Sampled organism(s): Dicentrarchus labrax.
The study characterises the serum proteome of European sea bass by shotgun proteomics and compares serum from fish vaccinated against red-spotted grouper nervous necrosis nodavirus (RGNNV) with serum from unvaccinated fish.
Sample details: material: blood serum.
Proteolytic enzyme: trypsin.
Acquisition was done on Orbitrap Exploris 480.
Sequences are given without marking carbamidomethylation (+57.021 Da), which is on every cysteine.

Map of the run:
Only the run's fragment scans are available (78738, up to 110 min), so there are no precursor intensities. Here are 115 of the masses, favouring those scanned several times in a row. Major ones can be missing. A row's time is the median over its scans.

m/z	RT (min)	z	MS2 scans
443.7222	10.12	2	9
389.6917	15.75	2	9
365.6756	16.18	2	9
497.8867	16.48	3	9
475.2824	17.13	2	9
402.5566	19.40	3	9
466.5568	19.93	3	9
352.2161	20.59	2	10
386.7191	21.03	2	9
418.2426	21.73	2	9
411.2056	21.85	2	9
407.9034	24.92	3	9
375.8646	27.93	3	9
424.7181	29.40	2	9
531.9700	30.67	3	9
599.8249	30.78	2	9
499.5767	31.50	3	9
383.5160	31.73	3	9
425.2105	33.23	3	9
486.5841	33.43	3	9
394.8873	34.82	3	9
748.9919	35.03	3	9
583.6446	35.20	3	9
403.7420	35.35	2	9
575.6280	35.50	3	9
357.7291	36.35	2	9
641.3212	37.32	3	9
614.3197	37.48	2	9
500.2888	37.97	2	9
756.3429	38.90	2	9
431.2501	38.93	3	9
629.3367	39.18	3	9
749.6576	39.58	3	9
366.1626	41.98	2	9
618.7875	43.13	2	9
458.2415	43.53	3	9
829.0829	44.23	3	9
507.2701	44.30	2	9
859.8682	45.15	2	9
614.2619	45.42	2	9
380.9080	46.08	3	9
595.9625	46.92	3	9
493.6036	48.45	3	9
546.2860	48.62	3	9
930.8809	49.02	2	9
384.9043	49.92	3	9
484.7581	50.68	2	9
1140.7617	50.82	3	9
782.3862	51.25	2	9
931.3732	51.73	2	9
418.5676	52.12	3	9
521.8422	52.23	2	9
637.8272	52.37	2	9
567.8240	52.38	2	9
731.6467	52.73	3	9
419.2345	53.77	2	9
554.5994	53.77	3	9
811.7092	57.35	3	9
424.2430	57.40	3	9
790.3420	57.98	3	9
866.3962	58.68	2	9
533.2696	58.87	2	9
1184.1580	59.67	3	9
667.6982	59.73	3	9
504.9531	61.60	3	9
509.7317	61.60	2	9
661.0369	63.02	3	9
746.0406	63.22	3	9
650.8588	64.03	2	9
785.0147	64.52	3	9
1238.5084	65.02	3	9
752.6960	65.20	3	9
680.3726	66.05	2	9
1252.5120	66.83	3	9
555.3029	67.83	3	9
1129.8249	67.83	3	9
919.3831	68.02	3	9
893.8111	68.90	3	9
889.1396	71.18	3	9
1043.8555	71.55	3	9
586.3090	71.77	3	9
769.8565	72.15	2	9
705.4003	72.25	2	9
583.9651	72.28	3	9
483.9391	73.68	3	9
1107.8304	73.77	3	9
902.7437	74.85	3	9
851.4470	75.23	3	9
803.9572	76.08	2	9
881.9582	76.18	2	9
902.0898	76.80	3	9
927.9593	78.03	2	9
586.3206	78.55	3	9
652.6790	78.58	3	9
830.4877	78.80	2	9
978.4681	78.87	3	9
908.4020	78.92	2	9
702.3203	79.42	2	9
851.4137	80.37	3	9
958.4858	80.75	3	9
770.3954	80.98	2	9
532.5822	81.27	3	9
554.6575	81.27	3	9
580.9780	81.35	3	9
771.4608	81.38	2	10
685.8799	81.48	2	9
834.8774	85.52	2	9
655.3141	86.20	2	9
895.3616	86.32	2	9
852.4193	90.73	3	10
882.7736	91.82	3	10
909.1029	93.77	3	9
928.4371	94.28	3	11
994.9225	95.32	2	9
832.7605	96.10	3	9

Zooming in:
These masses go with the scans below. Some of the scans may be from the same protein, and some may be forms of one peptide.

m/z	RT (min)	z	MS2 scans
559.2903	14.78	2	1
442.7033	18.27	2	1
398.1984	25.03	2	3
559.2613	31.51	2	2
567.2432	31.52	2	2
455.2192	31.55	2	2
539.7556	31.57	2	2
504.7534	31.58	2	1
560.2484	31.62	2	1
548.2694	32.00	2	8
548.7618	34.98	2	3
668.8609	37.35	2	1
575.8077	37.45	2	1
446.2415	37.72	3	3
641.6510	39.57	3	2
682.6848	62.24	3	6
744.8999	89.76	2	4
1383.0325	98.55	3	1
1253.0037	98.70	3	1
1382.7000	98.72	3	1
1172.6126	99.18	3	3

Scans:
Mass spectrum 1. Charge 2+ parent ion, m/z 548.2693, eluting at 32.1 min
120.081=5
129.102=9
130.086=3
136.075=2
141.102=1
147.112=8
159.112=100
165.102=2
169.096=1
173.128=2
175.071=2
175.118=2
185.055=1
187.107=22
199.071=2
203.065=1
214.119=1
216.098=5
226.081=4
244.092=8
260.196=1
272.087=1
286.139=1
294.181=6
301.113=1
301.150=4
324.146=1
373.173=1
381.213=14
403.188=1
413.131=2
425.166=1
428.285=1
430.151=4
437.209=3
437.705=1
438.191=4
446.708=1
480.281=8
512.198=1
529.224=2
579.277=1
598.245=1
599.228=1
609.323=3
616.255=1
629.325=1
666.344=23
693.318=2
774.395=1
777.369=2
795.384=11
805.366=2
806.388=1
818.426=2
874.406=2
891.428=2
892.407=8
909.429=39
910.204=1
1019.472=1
Best match: SVNEGEVSFK (prob. 0.99)
Fragment annotation:
imm. F	120.081
y1-H2O	129.102
y1-NH3	130.086
y1	147.112
a2	159.112
b2-H2O	169.096
b2	187.107
int VN	214.119
int NE-CO	216.098
int NE-H2O	226.081
int NE	244.092
int GEV	286.139
y2	294.181
int NEG	301.113
b3	301.150
int GEVS	373.173
y3	381.213
y8-NH3++	446.708
y4	480.281
b6-H2O	598.245
b6-NH3	599.228
y5	609.323
b6	616.255
y6	666.344
y7-H2O	777.369
y7	795.384
y8-NH3	892.407
y8	909.429

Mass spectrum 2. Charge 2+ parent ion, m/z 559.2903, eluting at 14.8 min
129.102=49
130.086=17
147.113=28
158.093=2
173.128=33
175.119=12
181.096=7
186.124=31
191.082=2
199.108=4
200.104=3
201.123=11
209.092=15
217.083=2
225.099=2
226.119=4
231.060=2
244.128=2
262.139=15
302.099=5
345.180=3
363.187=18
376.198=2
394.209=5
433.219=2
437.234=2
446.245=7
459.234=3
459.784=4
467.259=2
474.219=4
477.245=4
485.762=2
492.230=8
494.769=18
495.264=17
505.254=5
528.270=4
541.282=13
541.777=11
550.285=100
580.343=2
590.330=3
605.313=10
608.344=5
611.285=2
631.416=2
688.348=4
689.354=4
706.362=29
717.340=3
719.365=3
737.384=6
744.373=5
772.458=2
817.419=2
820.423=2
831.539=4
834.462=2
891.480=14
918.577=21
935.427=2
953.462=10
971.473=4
Best match: EPGKTLETDK (prob. 0.99)
Fragment annotation:
y1-H2O	129.102
y1-NH3	130.086
y1	147.113
int GK	186.124
a2	199.108
b2-H2O	209.092
int TD	217.083
y2-H2O	244.128
y2	262.139
y3-H2O	345.180
y3	363.187
b4-H2O	394.209
y8-H2O++	437.234
y8++	446.245
y4-H2O	474.219
y9-H2O++	485.762
y4	492.230
y9++	494.769
prec-H2O++	550.285
y5	605.313
b6-H2O	608.344
y6-H2O	688.348
y6	706.362
b7-H2O	737.384
y7	834.462
y8	891.480
b9-H2O	953.462
b9	971.473

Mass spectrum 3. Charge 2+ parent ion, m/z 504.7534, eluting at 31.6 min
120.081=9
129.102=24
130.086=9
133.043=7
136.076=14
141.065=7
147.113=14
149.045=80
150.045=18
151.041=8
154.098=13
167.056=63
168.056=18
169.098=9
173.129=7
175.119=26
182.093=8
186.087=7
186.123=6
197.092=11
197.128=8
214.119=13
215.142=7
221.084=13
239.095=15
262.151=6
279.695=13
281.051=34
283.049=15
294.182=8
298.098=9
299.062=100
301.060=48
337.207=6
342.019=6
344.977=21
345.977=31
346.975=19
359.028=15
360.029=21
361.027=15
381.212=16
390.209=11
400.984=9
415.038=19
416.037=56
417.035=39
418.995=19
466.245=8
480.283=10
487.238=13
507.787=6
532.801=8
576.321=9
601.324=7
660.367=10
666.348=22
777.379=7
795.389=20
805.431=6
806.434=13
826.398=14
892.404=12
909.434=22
Relative to scan 1, the neutral mass is about 87.03 Da lighter. The peaks in common include that scan's y1, y2, y3, y4, y6, y7 and y8. Moved by the same mass: that scan's b3 to 214.119 (b2 here).
Best match: VNEGEVSFK (prob. 0.99)
Fragment annotation:
imm. F	120.081
y1-H2O	129.102
y1-NH3	130.086
y1	147.113
a2	186.123
b2-NH3	197.092
b2	214.119
y2	294.182
y3	381.212
y4	480.283
y6	666.348
y7-H2O	777.379
y7	795.389
y8-NH3	892.404
y8	909.434

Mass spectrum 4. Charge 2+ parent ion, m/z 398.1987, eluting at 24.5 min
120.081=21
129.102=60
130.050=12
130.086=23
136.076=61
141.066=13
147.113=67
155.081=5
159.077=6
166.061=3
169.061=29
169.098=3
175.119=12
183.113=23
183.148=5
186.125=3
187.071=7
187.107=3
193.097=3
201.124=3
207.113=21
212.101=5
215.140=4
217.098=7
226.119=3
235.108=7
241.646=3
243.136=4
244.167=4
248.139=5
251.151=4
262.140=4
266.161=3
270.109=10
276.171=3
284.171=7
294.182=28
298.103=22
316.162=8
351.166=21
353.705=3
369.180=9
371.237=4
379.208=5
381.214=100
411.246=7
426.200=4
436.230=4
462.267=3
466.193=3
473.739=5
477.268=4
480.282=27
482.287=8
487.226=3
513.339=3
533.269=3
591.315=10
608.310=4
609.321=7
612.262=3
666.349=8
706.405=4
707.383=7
Against scan 3, this peptide measures about 213.11 Da lighter. Shared peaks include that scan's y1, y2, y3, y4 and y6.
Best match: EGEVSFK (prob. 0.99)
Fragment annotation:
imm. F	120.081
y1-H2O	129.102
y1-NH3	130.086
y1	147.113
a2	159.077
b2-H2O	169.061
int VS-H2O	169.098
b2	187.071
int VS	187.107
int SF-CO	207.113
int SF-H2O	217.098
int SF	235.108
y2-H2O	276.171
y2	294.182
b3-H2O	298.103
y3	381.214
y4-H2O	462.267
y4	480.282
y5-H2O	591.315
y5	609.321
y6	666.349

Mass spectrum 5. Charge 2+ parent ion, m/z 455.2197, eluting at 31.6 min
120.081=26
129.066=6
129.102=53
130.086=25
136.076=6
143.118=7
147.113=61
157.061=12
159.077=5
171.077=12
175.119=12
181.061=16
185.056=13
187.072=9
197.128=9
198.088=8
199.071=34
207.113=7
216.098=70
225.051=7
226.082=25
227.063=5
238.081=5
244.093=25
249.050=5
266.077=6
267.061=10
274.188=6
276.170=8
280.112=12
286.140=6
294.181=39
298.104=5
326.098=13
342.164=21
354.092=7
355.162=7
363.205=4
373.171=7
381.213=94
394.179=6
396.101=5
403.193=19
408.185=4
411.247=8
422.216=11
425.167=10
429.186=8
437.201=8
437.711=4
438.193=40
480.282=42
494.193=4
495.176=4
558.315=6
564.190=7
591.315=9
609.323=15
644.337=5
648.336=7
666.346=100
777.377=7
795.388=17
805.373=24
Relative to scan 3, the neutral mass is about 99.07 Da lighter. Recurring here: that scan's y1, y2, y3, y4, y6 and y7.
Best match: NEGEVSFK (prob. 0.99)
Fragment annotation:
imm. F	120.081
y1-H2O	129.102
y1-NH3	130.086
y1	147.113
int EG-CO	159.077
int EG	187.072
a2	216.098
b2-H2O	226.082
b2	244.093
y2-H2O	276.170
int GEV	286.140
y2	294.181
y3-H2O	363.205
int GEVS	373.171
y3	381.213
y4	480.282
y5-H2O	591.315
y5	609.323
y6-H2O	648.336
y6	666.346
y7-H2O	777.377
y7	795.388

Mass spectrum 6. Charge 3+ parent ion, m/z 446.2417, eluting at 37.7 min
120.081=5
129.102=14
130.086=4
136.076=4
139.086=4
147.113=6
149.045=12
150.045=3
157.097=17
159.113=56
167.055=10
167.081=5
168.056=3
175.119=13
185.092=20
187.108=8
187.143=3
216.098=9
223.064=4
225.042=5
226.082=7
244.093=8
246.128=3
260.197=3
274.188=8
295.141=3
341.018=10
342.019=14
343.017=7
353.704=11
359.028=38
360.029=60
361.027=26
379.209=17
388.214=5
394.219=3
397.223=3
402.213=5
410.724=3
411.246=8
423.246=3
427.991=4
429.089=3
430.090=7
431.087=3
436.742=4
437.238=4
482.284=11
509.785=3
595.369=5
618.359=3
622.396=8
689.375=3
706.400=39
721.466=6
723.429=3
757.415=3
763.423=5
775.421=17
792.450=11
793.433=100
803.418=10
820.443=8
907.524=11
Compared with scan 1, this peptide measures about 241.18 Da heavier. The peaks in common include scan 1's b2 and y1. Moved by the same mass: that scan's y3 to 622.396 (y5 here), y4 to 721.466 (y6 here), y6 to 907.524 (y8 here).
Best match: SVNEGEVSFKLK (prob. 0.99)
Fragment annotation:
imm. F	120.081
y1-H2O	129.102
y1-NH3	130.086
y1	147.113
a2	159.113
b2	187.108
y2	260.197
y9-H2O++	509.785
y5	622.396
y6	721.466
y8	907.524

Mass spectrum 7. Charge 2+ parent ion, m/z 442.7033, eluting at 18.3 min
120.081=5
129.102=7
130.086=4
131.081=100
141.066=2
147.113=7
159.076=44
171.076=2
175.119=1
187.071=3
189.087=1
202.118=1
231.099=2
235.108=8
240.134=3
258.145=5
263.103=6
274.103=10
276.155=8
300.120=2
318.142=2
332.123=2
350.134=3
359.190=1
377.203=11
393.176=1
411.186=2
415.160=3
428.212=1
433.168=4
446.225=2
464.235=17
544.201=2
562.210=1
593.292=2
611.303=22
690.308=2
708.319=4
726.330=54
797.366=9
Best match: SADFSTEK (prob. 0.99)
Fragment annotation:
imm. F	120.081
y1-H2O	129.102
y1-NH3	130.086
a2	131.081
b2-H2O	141.066
y1	147.113
b2	159.076
int ST-H2O	171.076
int AD	187.071
int ST	189.087
int TE	231.099
int FS	235.108
y2-H2O	258.145
int DF	263.103
b3	274.103
y2	276.155
int DFS-H2O	332.123
int DFS	350.134
y3-H2O	359.190
y3	377.203
y4-H2O	446.225
y4	464.235
y5-H2O	593.292
y5	611.303
y6-H2O	708.319
y6	726.330
y7	797.366

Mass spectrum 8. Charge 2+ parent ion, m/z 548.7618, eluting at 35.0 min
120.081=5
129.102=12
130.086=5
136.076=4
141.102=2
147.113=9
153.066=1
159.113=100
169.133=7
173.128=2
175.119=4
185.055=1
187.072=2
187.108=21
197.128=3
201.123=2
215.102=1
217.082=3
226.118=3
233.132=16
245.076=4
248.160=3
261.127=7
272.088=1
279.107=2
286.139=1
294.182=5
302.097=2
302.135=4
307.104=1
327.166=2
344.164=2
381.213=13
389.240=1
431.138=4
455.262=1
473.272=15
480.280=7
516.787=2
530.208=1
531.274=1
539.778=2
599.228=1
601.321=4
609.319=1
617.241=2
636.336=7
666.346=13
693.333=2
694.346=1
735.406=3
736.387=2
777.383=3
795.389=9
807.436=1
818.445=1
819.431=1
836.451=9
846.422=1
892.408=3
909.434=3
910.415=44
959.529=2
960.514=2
Against scan 1, this peptide measures about 0.98 Da heavier. Recurring here: that scan's b2, y1, y2, y3, y4, y5, y6 and y7. Moved by the same mass: scan 1's b3 to 302.135, b6 to 617.241, y8 to 910.415.
Best match: SVN(deam)EGEVSFK (prob. 0.99)
Fragment annotation:
imm. F	120.081
y1-H2O	129.102
y1-NH3	130.086
y1	147.113
a2	159.113
int EG	187.072
b2	187.108
int VN(deam)	215.102
int N(deam)E-CO	217.082
int N(deam)E	245.076
int GEV	286.139
y2	294.182
int N(deam)EG	302.097
b3	302.135
y3	381.213
int N(deam)EGE	431.138
y4	480.280
b6-H2O	599.228
y5	609.319
b6	617.241
y6	666.346
y7-H2O	777.383
y7	795.389
y8-H2O	892.408
y8	910.415

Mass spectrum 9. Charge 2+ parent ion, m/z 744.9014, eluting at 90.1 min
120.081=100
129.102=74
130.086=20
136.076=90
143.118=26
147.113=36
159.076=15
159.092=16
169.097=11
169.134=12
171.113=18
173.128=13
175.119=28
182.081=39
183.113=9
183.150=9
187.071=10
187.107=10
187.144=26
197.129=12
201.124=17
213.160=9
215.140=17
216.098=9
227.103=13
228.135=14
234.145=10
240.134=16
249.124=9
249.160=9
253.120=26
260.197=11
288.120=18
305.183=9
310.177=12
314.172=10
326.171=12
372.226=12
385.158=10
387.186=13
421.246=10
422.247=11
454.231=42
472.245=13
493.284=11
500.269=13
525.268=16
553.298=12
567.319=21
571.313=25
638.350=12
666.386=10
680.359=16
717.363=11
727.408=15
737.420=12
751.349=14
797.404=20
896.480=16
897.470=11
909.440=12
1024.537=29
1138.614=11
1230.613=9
Best match: VSAEIAPEVQIVAY (prob. 0.99)
Fragment annotation:
imm. Y	136.076
b2-H2O	169.097
y1	182.081
b2	187.107
b3-H2O	240.134
y2	253.120
int SAE	288.120
int AEI	314.172
int PEV	326.171
b4	387.186
int PEVQ	454.231
b5	500.269
b6-H2O	553.298
b6	571.313
int PEVQIV	666.386
b8	797.404
b9	896.480
b10	1024.537

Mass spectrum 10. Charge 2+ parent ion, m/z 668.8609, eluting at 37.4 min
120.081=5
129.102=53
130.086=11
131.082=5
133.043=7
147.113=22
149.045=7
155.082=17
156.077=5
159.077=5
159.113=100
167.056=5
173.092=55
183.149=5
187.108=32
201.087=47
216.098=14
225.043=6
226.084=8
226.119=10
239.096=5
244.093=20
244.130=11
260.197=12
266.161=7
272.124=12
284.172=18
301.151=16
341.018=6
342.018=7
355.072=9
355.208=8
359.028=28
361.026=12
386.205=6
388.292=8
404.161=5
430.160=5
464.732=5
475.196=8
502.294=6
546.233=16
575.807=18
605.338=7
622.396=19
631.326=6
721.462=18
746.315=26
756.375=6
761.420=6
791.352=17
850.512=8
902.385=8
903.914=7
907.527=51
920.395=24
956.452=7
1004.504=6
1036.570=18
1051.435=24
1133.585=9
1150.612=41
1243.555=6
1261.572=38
Same neutral mass as scan 6, in a different charge state and at about the same time. The peaks in common include that scan's b2, y1, y2, y5, y6 and y8.
Best match: SVNEGEVSFKLK (prob. 0.99)
Fragment annotation:
imm. F	120.081
y1-H2O	129.102
y1-NH3	130.086
y1	147.113
a2	159.113
b2	187.108
y2	260.197
b3	301.151
y3	388.292
int NEGE	430.160
y10++	575.807
y5	622.396
y6	721.462
y7	850.512
y8	907.527
y9	1036.570
y10-NH3	1133.585
y10	1150.612

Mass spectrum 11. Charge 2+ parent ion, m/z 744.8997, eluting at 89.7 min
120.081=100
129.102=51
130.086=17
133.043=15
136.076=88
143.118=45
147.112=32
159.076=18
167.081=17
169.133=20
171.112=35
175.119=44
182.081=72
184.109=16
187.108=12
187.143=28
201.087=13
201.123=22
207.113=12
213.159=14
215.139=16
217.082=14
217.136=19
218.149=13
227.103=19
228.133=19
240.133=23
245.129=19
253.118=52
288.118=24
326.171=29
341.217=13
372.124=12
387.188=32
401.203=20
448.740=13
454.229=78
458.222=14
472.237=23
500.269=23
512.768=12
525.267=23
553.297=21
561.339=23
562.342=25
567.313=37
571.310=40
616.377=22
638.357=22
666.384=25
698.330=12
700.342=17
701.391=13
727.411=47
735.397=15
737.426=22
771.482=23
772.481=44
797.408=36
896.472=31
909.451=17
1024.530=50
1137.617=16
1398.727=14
Same precursor as scan 9 and at about the same time. The peaks in common include that scan's b4, b5, b6, b8, b9, b10, y1 and y2.
Best match: VSAEIAPEVQIVAY (prob. 0.99)
Fragment annotation:
imm. Y	136.076
y1	182.081
b2	187.108
b3-H2O	240.133
y2	253.118
int SAE	288.118
int PEV	326.171
int VQI	341.217
b4	387.188
int SAEI	401.203
int PEVQ	454.229
b5	500.269
b6-H2O	553.297
int PEVQI	567.313
b6	571.310
int PEVQIV	666.384
b8	797.408
b9	896.472
b10	1024.530
b11	1137.617

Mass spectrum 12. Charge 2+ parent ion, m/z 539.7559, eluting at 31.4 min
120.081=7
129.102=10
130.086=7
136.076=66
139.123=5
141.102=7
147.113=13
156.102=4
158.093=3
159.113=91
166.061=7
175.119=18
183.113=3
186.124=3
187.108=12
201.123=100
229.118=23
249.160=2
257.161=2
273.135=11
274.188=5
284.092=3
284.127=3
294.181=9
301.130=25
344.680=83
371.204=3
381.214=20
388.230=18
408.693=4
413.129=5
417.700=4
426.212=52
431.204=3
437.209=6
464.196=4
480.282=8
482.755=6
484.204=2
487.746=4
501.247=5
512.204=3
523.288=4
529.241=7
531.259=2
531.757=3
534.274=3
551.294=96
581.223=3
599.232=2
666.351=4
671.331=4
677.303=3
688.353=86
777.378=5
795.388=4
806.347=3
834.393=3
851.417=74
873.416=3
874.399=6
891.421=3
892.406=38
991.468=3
Compared with scan 1, this peptide measures about 17.03 Da lighter. Recurring here: that scan's b2, y1, y2, y3, y4, y6 and y7. Moved by the same mass: that scan's b3 to 284.127, b6 to 599.232, y8 to 892.406.
Best match: SVN(-nh3)EGEVSFK (prob. 0.90)
Fragment annotation:
imm. F	120.081
y1-H2O	129.102
y1-NH3	130.086
y1	147.113
a2	159.113
b2	187.108
b3	284.127
y2	294.181
y3	381.214
int N(-nh3)EGE	413.129
y4	480.282
b6-H2O	581.223
b6	599.232
y6	666.351
y7-H2O	777.378
y7	795.388
y8-H2O	874.399
y8	892.406
y9	991.468

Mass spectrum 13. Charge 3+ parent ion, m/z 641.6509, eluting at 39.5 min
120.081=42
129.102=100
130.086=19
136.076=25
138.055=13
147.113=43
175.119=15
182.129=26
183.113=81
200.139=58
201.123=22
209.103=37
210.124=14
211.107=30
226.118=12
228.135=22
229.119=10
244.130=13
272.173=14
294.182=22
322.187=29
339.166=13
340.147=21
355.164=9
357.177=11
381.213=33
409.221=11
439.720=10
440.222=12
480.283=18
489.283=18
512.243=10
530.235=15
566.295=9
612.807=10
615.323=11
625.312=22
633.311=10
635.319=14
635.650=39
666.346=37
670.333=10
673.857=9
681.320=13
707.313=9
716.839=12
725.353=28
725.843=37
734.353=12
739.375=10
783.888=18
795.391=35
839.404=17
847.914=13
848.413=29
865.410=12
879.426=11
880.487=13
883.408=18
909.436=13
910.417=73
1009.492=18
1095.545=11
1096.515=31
Compared with scan 8, this peptide measures about 826.42 Da heavier. Recurring here: scan 8's y1, y2, y3, y4, y6, y7 and y8.
Best match: QVEVQDKSVN(deam)EGEVSFK (prob. 0.99)
Fragment annotation:
imm. F	120.081
y1-H2O	129.102
y1-NH3	130.086
y1	147.113
a2	200.139
int VE-CO	201.123
b2-H2O	210.124
b2-NH3	211.107
b2	228.135
int VE	229.119
int DK	244.130
y2	294.182
b3-H2O	339.166
b3-NH3	340.147
b3	357.177
y3	381.213
y4	480.283
b5-H2O	566.295
y11++	612.807
prec-H2O+++	635.650
y6	666.346
b6-H2O	681.320
y13-H2O++	725.353
y13-NH3++	725.843
y13++	734.353
y14++	783.888
y7	795.391
y15-H2O++	839.404
y15++	848.413
y8	910.417
y9	1009.492
y10	1096.515

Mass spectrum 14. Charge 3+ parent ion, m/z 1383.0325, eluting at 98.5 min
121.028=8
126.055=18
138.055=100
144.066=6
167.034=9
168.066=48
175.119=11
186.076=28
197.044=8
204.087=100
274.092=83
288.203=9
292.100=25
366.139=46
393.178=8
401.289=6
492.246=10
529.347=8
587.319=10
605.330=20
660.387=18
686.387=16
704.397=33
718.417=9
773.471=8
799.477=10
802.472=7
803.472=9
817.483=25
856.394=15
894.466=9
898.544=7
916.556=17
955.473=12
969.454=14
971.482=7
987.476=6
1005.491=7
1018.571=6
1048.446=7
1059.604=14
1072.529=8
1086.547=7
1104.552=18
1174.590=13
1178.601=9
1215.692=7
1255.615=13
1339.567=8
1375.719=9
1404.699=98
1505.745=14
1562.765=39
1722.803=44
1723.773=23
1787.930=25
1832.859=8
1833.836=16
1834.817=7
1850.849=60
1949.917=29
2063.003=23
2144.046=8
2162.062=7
Best match: VSLEFSPSSAVPGEETTLQVTAQPDSLCGVSAVDQSVLIK via the M+1 peak (prob. 0.60); or other (prob. 0.40)
Fragment annotation:
y7	802.472
y7 isotope	803.472
y17++	894.466
b10-H2O	987.476
b10	1005.491
y10	1059.604
b11-H2O	1086.547
b11	1104.552
y12	1215.692
y13	1375.719
y30-NH3++	1562.765
y17	1787.930

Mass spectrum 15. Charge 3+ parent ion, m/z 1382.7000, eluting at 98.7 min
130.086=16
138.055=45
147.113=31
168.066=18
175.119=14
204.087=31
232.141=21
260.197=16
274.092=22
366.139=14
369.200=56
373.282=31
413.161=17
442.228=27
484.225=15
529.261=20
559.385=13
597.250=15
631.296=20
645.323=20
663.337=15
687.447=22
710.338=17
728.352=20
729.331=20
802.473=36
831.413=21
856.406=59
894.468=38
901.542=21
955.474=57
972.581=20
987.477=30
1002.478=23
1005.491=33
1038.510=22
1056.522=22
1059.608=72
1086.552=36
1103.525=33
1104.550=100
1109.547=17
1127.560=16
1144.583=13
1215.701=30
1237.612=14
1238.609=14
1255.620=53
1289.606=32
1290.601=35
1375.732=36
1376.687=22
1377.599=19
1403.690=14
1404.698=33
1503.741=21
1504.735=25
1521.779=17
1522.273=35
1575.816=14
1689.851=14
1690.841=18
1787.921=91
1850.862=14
Best match: VSLEFSPSSAVPGEETTLQVTAQPDSLCGVSAVDQSVLIK (prob. 0.90)
Fragment annotation:
y1-NH3	130.086
y1	147.113
y2	260.197
y3	373.282
int PSSAV	442.228
y5	559.385
b6-H2O	645.323
b6	663.337
y6	687.447
y7	802.473
y17++	894.468
y8	901.542
y9	972.581
b10-H2O	987.477
b10	1005.491
y10	1059.608
b11-H2O	1086.552
b11	1104.550
y12	1215.701
y13	1375.732
prec-H2O+++	1376.687
y29++	1521.779
y29++ isotope	1522.273
y17	1787.921
Likely co-fragmented peptide: DNQQMHSSASNGMTLALEQGDQLSVTLWTGNSIFDHGR (3+), giving y1 175.119, y2 232.141, y3 369.200, y4 484.225, y5 631.296, y7 831.413, y9 1002.478, y10 1103.525, y11 1289.606, y13 1503.741, y15 1689.851

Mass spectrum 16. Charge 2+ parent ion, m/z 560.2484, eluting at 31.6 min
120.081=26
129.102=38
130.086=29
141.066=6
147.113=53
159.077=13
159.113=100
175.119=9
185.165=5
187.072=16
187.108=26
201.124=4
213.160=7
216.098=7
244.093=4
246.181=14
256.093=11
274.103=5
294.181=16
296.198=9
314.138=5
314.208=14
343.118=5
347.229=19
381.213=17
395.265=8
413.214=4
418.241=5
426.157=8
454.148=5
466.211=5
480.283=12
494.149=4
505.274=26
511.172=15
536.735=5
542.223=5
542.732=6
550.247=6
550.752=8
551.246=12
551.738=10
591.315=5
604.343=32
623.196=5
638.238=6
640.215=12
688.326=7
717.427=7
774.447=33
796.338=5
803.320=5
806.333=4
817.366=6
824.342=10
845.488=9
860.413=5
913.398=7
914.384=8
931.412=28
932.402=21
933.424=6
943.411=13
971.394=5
Against scan 1, this peptide measures about 23.96 Da heavier. The peaks in common include scan 1's b2, y1, y2, y3 and y4. Moved by the same mass: scan 1's b6 to 640.215.
Best match: SVNEGEVSFK, carrying an aluminium ion in place of three protons (+23.958 Da) at an undetermined site (prob. 0.90)
Fragment annotation:
imm. F	120.081
y1-H2O	129.102
y1-NH3	130.086
y1	147.113
int GE-CO	159.077
a2	159.113
int GE	187.072
b2	187.108
y2	294.181
y3	381.213
a4	426.157
b4	454.148
y4	480.283
b5-NH3	494.149
b5	511.172
prec-H2O++	551.246
prec-NH3++	551.738
y5-H2O	591.315
b6	640.215

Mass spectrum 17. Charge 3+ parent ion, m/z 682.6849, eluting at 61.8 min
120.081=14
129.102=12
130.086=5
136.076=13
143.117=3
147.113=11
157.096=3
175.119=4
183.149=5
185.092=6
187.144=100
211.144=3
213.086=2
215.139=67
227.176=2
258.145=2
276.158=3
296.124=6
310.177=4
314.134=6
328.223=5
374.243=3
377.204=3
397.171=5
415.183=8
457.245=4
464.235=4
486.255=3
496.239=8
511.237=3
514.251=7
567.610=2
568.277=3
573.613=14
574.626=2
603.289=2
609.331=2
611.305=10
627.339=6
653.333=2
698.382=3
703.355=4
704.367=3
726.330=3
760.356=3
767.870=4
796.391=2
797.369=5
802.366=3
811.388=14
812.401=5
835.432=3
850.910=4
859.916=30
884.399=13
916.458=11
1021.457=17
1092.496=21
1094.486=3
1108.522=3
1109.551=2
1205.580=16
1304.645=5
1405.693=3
Compared with scan 7, the neutral mass is about 1161.64 Da heavier. Recurring here: scan 7's y1, y2, y3, y4, y5, y6 and y7.
Best match: TILPSETVIAHSADFSTEK (prob. 0.99)
Fragment annotation:
imm. F	120.081
y1-H2O	129.102
y1-NH3	130.086
y1	147.113
int PS-CO	157.096
int LP-CO	183.149
int PS	185.092
a2	187.144
int LP	211.144
b2	215.139
int IL	227.176
y2-H2O	258.145
y2	276.158
int PSE-H2O	296.124
int PSE	314.134
b3	328.223
y3	377.204
int PSET	415.183
y4	464.235
y9++	511.237
int PSETV	514.251
y16+++	573.613
y11++	603.289
y5	611.305
int PSETVI	627.339
y13++	703.355
y6	726.330
y14++	767.870
y7	797.369
y15++	811.388
b16++	835.432
y16-H2O++	850.910
y16++	859.916
y8	884.399
y17++	916.458
y9	1021.457
y10	1092.496
y11	1205.580
y12	1304.645
y13	1405.693

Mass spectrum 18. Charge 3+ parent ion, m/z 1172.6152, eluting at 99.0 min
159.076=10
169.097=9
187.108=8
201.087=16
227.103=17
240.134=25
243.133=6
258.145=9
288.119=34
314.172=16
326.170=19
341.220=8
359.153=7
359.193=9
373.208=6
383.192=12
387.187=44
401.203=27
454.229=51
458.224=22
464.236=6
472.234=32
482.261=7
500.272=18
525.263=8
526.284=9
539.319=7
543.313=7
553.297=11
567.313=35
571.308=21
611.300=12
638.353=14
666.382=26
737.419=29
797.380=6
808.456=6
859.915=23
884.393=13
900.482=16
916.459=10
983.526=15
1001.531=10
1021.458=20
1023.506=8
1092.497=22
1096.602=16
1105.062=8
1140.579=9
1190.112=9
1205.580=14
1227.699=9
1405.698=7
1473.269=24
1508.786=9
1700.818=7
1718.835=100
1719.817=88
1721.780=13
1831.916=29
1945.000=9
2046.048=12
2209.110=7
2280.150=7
Compared with scan 17, the neutral mass is about 1469.79 Da heavier. Recurring here: scan 17's y7, y8, y9, y10, y11, y13, y16++ and y17++.
Best match: VSAEIAPEVQIVAYTILPSETVIAHSADFSTEK (prob. 0.99)
Fragment annotation:
int SA	159.076
b2-H2O	169.097
b2	187.108
int AE	201.087
int PE	227.103
b3-H2O	240.134
int EI	243.133
b3	258.145
int SAE	288.119
int AEI	314.172
int PEV	326.170
int VQI	341.220
y3-H2O	359.193
b4	387.187
int SAEI	401.203
int PEVQ	454.229
y4	464.236
b5-H2O	482.261
b5	500.272
a6	543.313
b6-H2O	553.297
int PEVQI	567.313
b6	571.308
y5	611.300
int PEVQIV	666.382
y7	797.380
y16++	859.915
y8	884.393
y17++	916.459
y9	1021.458
y10	1092.497
y20++	1105.062
y21++	1140.579
y22++	1190.112
y11	1205.580
y13	1405.698
y27++	1473.269
y28++	1508.786
y16-H2O	1700.818
y16	1718.835
y17	1831.916
y18	1945.000
y19	2046.048
y20	2209.110
y21	2280.150

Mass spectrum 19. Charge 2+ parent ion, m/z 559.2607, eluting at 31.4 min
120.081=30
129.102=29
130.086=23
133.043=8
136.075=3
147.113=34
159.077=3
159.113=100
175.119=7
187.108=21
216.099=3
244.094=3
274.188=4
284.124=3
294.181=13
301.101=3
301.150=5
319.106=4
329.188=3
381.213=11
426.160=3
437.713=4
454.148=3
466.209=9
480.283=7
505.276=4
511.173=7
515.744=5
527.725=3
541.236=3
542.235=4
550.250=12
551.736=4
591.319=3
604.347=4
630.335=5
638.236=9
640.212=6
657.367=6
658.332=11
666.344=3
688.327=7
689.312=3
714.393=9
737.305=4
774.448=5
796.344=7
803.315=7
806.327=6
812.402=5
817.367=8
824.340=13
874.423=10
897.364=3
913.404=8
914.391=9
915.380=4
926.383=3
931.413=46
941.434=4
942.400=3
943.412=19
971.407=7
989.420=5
Against scan 1, the neutral mass is about 21.98 Da heavier. The peaks in common include scan 1's b2, b3, y1, y2, y3, y4 and y6. Shifted by that mass: that scan's b6 to 638.236, y7 to 817.367, y8 to 931.413.
Best match: SVNEGEVSFK + a sodium ion in place of a proton (+21.982 Da) (site open) (prob. 0.90)
Fragment annotation:
imm. F	120.081
y1-H2O	129.102
y1-NH3	130.086
y1	147.113
a2	159.113
b2	187.108
b3-NH3	284.124
y2	294.181
b3	301.150
y3	381.213
y8++	466.209
y4	480.283
y9++	515.744
prec-H2O++	550.250
y5-H2O	591.319
b6	638.236
y6	666.344
b7	737.305
a8	796.344
b8-H2O	806.327
y7	817.367
b8	824.340
y8-H2O	913.404
y8-NH3	914.391
y8	931.413
a9	943.412
b9	971.407

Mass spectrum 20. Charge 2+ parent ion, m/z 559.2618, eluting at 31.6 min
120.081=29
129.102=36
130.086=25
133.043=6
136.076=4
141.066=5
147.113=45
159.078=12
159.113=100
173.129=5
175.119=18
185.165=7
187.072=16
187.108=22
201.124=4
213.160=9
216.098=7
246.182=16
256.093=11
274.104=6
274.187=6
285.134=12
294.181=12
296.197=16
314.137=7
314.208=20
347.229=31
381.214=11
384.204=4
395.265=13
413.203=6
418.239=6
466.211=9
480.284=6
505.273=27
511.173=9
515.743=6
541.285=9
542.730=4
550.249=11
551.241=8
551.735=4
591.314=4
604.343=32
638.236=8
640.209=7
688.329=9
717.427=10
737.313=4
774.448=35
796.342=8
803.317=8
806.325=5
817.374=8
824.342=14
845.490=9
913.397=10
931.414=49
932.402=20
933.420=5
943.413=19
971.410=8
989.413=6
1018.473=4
Same precursor as scan 19 and at about the same time. A modification may sit on another residue here, which would move the fragments between the two sites. The peaks in common include that scan's y1, y2, y3, y4, y7, y8, y8++ and y9++.
Best match: SVNEGEVSFK, carrying a sodium ion in place of a proton (+21.982 Da) at an undetermined site (prob. 0.90)
Fragment annotation:
imm. F	120.081
y1-H2O	129.102
y1-NH3	130.086
y1	147.113
int EG-CO	159.078
a2	159.113
int EG	187.072
b2	187.108
y2	294.181
y3	381.214
y8++	466.211
y4	480.284
y9++	515.743
b6	638.236
y6	688.329
b7	737.313
a8	796.342
b8-H2O	806.325
y7	817.374
b8	824.342
y8-H2O	913.397
y8	931.414
a9	943.413
b9	971.410

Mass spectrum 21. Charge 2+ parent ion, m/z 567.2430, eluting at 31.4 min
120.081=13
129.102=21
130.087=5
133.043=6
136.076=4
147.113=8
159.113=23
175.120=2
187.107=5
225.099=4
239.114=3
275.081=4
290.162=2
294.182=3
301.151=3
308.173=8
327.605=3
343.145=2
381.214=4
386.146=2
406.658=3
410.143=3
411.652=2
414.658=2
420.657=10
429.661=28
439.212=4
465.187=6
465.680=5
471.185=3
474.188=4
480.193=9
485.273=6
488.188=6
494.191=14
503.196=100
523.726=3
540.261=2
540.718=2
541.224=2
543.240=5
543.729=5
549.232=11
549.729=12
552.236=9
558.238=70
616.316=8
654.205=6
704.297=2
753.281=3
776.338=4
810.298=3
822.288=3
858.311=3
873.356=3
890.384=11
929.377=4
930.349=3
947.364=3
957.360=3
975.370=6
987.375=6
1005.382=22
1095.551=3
Compared with scan 1, this peptide measures about 37.95 Da heavier. The peaks in common include scan 1's b2, b3, y1, y2 and y3. Shifted by that mass: scan 1's b6 to 654.205.
Best match: SVNEGEVSFK + a calcium ion in place of two protons (+37.947 Da) (site open) (prob. 0.75); or other (prob. 0.25)
Fragment annotation:
imm. F	120.081
y1-H2O	129.102
y1-NH3	130.087
y1	147.113
a2	159.113
b2	187.107
y2	294.182
b3	301.151
y3	381.214
y8-H2O++	465.187
y8-NH3++	465.680
y9++	523.726
prec-H2O++	558.238
b6	654.205
b7	753.281
b8-H2O	822.288
y8-H2O	929.377
y8-NH3	930.349
b9	987.375

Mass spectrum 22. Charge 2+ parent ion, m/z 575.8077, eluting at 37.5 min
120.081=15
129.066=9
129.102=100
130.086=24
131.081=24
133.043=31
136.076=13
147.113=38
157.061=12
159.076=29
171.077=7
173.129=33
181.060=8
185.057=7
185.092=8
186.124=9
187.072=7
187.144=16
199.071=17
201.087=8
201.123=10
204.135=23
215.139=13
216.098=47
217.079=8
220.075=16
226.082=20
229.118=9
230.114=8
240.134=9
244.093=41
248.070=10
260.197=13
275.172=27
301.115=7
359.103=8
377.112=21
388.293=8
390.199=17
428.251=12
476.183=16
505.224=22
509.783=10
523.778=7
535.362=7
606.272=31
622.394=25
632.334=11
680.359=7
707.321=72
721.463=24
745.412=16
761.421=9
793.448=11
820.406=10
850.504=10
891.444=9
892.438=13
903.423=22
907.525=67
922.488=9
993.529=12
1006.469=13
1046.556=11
Compared with scan 6, the neutral mass is about 186.10 Da lighter. Recurring here: scan 6's y1, y2, y5, y6 and y8.
Best match: NEGEVSFKLK (prob. 0.99)
Fragment annotation:
imm. F	120.081
y1-H2O	129.102
y1-NH3	130.086
y1	147.113
a2	216.098
b2-H2O	226.082
b2	244.093
y2	260.197
b3	301.115
y3	388.293
y9-H2O++	509.783
y4	535.362
y5	622.394
y6	721.463
y7	850.504
y8	907.525

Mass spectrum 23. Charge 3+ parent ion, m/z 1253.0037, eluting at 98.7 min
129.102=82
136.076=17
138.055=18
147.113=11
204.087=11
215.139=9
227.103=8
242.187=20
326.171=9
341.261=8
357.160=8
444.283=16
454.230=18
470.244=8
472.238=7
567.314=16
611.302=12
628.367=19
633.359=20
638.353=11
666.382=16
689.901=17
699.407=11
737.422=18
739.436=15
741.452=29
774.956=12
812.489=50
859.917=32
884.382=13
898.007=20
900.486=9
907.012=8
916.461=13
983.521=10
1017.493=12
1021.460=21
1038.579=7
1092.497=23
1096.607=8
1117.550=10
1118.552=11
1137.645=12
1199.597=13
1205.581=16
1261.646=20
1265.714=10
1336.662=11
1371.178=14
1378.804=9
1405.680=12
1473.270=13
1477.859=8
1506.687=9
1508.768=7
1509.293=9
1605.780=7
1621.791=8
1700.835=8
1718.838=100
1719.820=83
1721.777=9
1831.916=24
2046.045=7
Against scan 18, this peptide measures about 241.17 Da heavier. Recurring here: scan 18's y10, y11, y16, y16++, y17, y17++, y19 and y27++. Shifted by that mass: scan 18's b4 to 628.367 (b6 here), b5 to 741.452 (b7 here), b6 to 812.489 (b8 here).
Best match: LKVSAEIAPEVQIVAYTILPSETVIAHSADFSTEK (prob. 0.99)
Fragment annotation:
y1-H2O	129.102
imm. Y	136.076
y1	147.113
int TI	215.139
int PE	227.103
b2	242.187
int PEV	326.171
int PEVQ	454.230
int PEVQI	567.314
y5	611.302
b6	628.367
b12++	633.359
int PEVQIV	666.382
b13++	689.901
b14++	739.436
b7	741.452
b15++	774.956
b8	812.489
y16++	859.917
b17-H2O++	898.007
b17++	907.012
y17++	916.461
y9	1021.460
b10	1038.579
y10	1092.497
b11	1137.645
y11	1205.581
b12	1265.714
b13	1378.804
y27++	1473.270
b14	1477.859
y16	1718.838
y17	1831.916
y19	2046.045

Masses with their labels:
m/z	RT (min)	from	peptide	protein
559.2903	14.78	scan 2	EPGKTLETDK	Alpha-2-macroglobulin (A0A8P4G730)
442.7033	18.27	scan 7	SADFSTEK	Alpha-2-macroglobulin (A0A8P4G730)
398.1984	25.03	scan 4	EGEVSFK	Alpha-2-macroglobulin (A0A8P4G730)
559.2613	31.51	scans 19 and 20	SVNEGEVSFK + a sodium ion in place of a proton (+21.982 Da) (site open)	Alpha-2-macroglobulin (A0A8P4G730)
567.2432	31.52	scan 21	SVNEGEVSFK with a calcium ion in place of two protons (+37.947 Da); the site is not settled (uncertain)	Alpha-2-macroglobulin (A0A8P4G730), if the peptide is right
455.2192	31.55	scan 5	NEGEVSFK	Alpha-2-macroglobulin (A0A8P4G730)
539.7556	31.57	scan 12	SVN(-nh3)EGEVSFK	Alpha-2-macroglobulin (A0A8P4G730)
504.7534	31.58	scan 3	VNEGEVSFK	Alpha-2-macroglobulin (A0A8P4G730)
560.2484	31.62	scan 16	SVNEGEVSFK with an aluminium ion in place of three protons (+23.958 Da) (unlocalised)	Alpha-2-macroglobulin (A0A8P4G730)
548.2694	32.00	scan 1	SVNEGEVSFK	Alpha-2-macroglobulin (A0A8P4G730)
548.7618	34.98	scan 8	SVN(deam)EGEVSFK	Alpha-2-macroglobulin (A0A8P4G730)
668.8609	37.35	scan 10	SVNEGEVSFKLK	Alpha-2-macroglobulin (A0A8P4G730)
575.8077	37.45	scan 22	NEGEVSFKLK	Alpha-2-macroglobulin (A0A8P4G730)
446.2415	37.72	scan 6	SVNEGEVSFKLK	Alpha-2-macroglobulin (A0A8P4G730)
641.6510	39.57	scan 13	QVEVQDKSVN(deam)EGEVSFK	Alpha-2-macroglobulin (A0A8P4G730)
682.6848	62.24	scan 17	TILPSETVIAHSADFSTEK	Alpha-2-macroglobulin (A0A8P4G730)
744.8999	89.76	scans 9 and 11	VSAEIAPEVQIVAY	Alpha-2-macroglobulin (A0A8P4G730)
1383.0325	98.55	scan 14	VSLEFSPSSAVPGEETTLQVTAQPDSLCGVSAVDQSVLIK via the M+1 peak (uncertain)	Alpha-2-macroglobulin (A0A8P4G730), if the peptide is right
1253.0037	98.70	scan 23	LKVSAEIAPEVQIVAYTILPSETVIAHSADFSTEK	Alpha-2-macroglobulin (A0A8P4G730)
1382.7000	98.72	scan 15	VSLEFSPSSAVPGEETTLQVTAQPDSLCGVSAVDQSVLIK	Alpha-2-macroglobulin (A0A8P4G730)
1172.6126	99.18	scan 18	VSAEIAPEVQIVAYTILPSETVIAHSADFSTEK	Alpha-2-macroglobulin (A0A8P4G730)

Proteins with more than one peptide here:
- Scans 1, 2, 3, 4, 5, 6, 7, 8, 9, 10, 11, 12, 13, 15, 16, 17, 18, 19, 20, 22 and 23: 14 peptides of Alpha-2-macroglobulin (LOC127362165, A0A8P4G730). These scans cover residues 522-573 and 579-628 of its 1460 residues. Scans 14 and 21 may belong here too.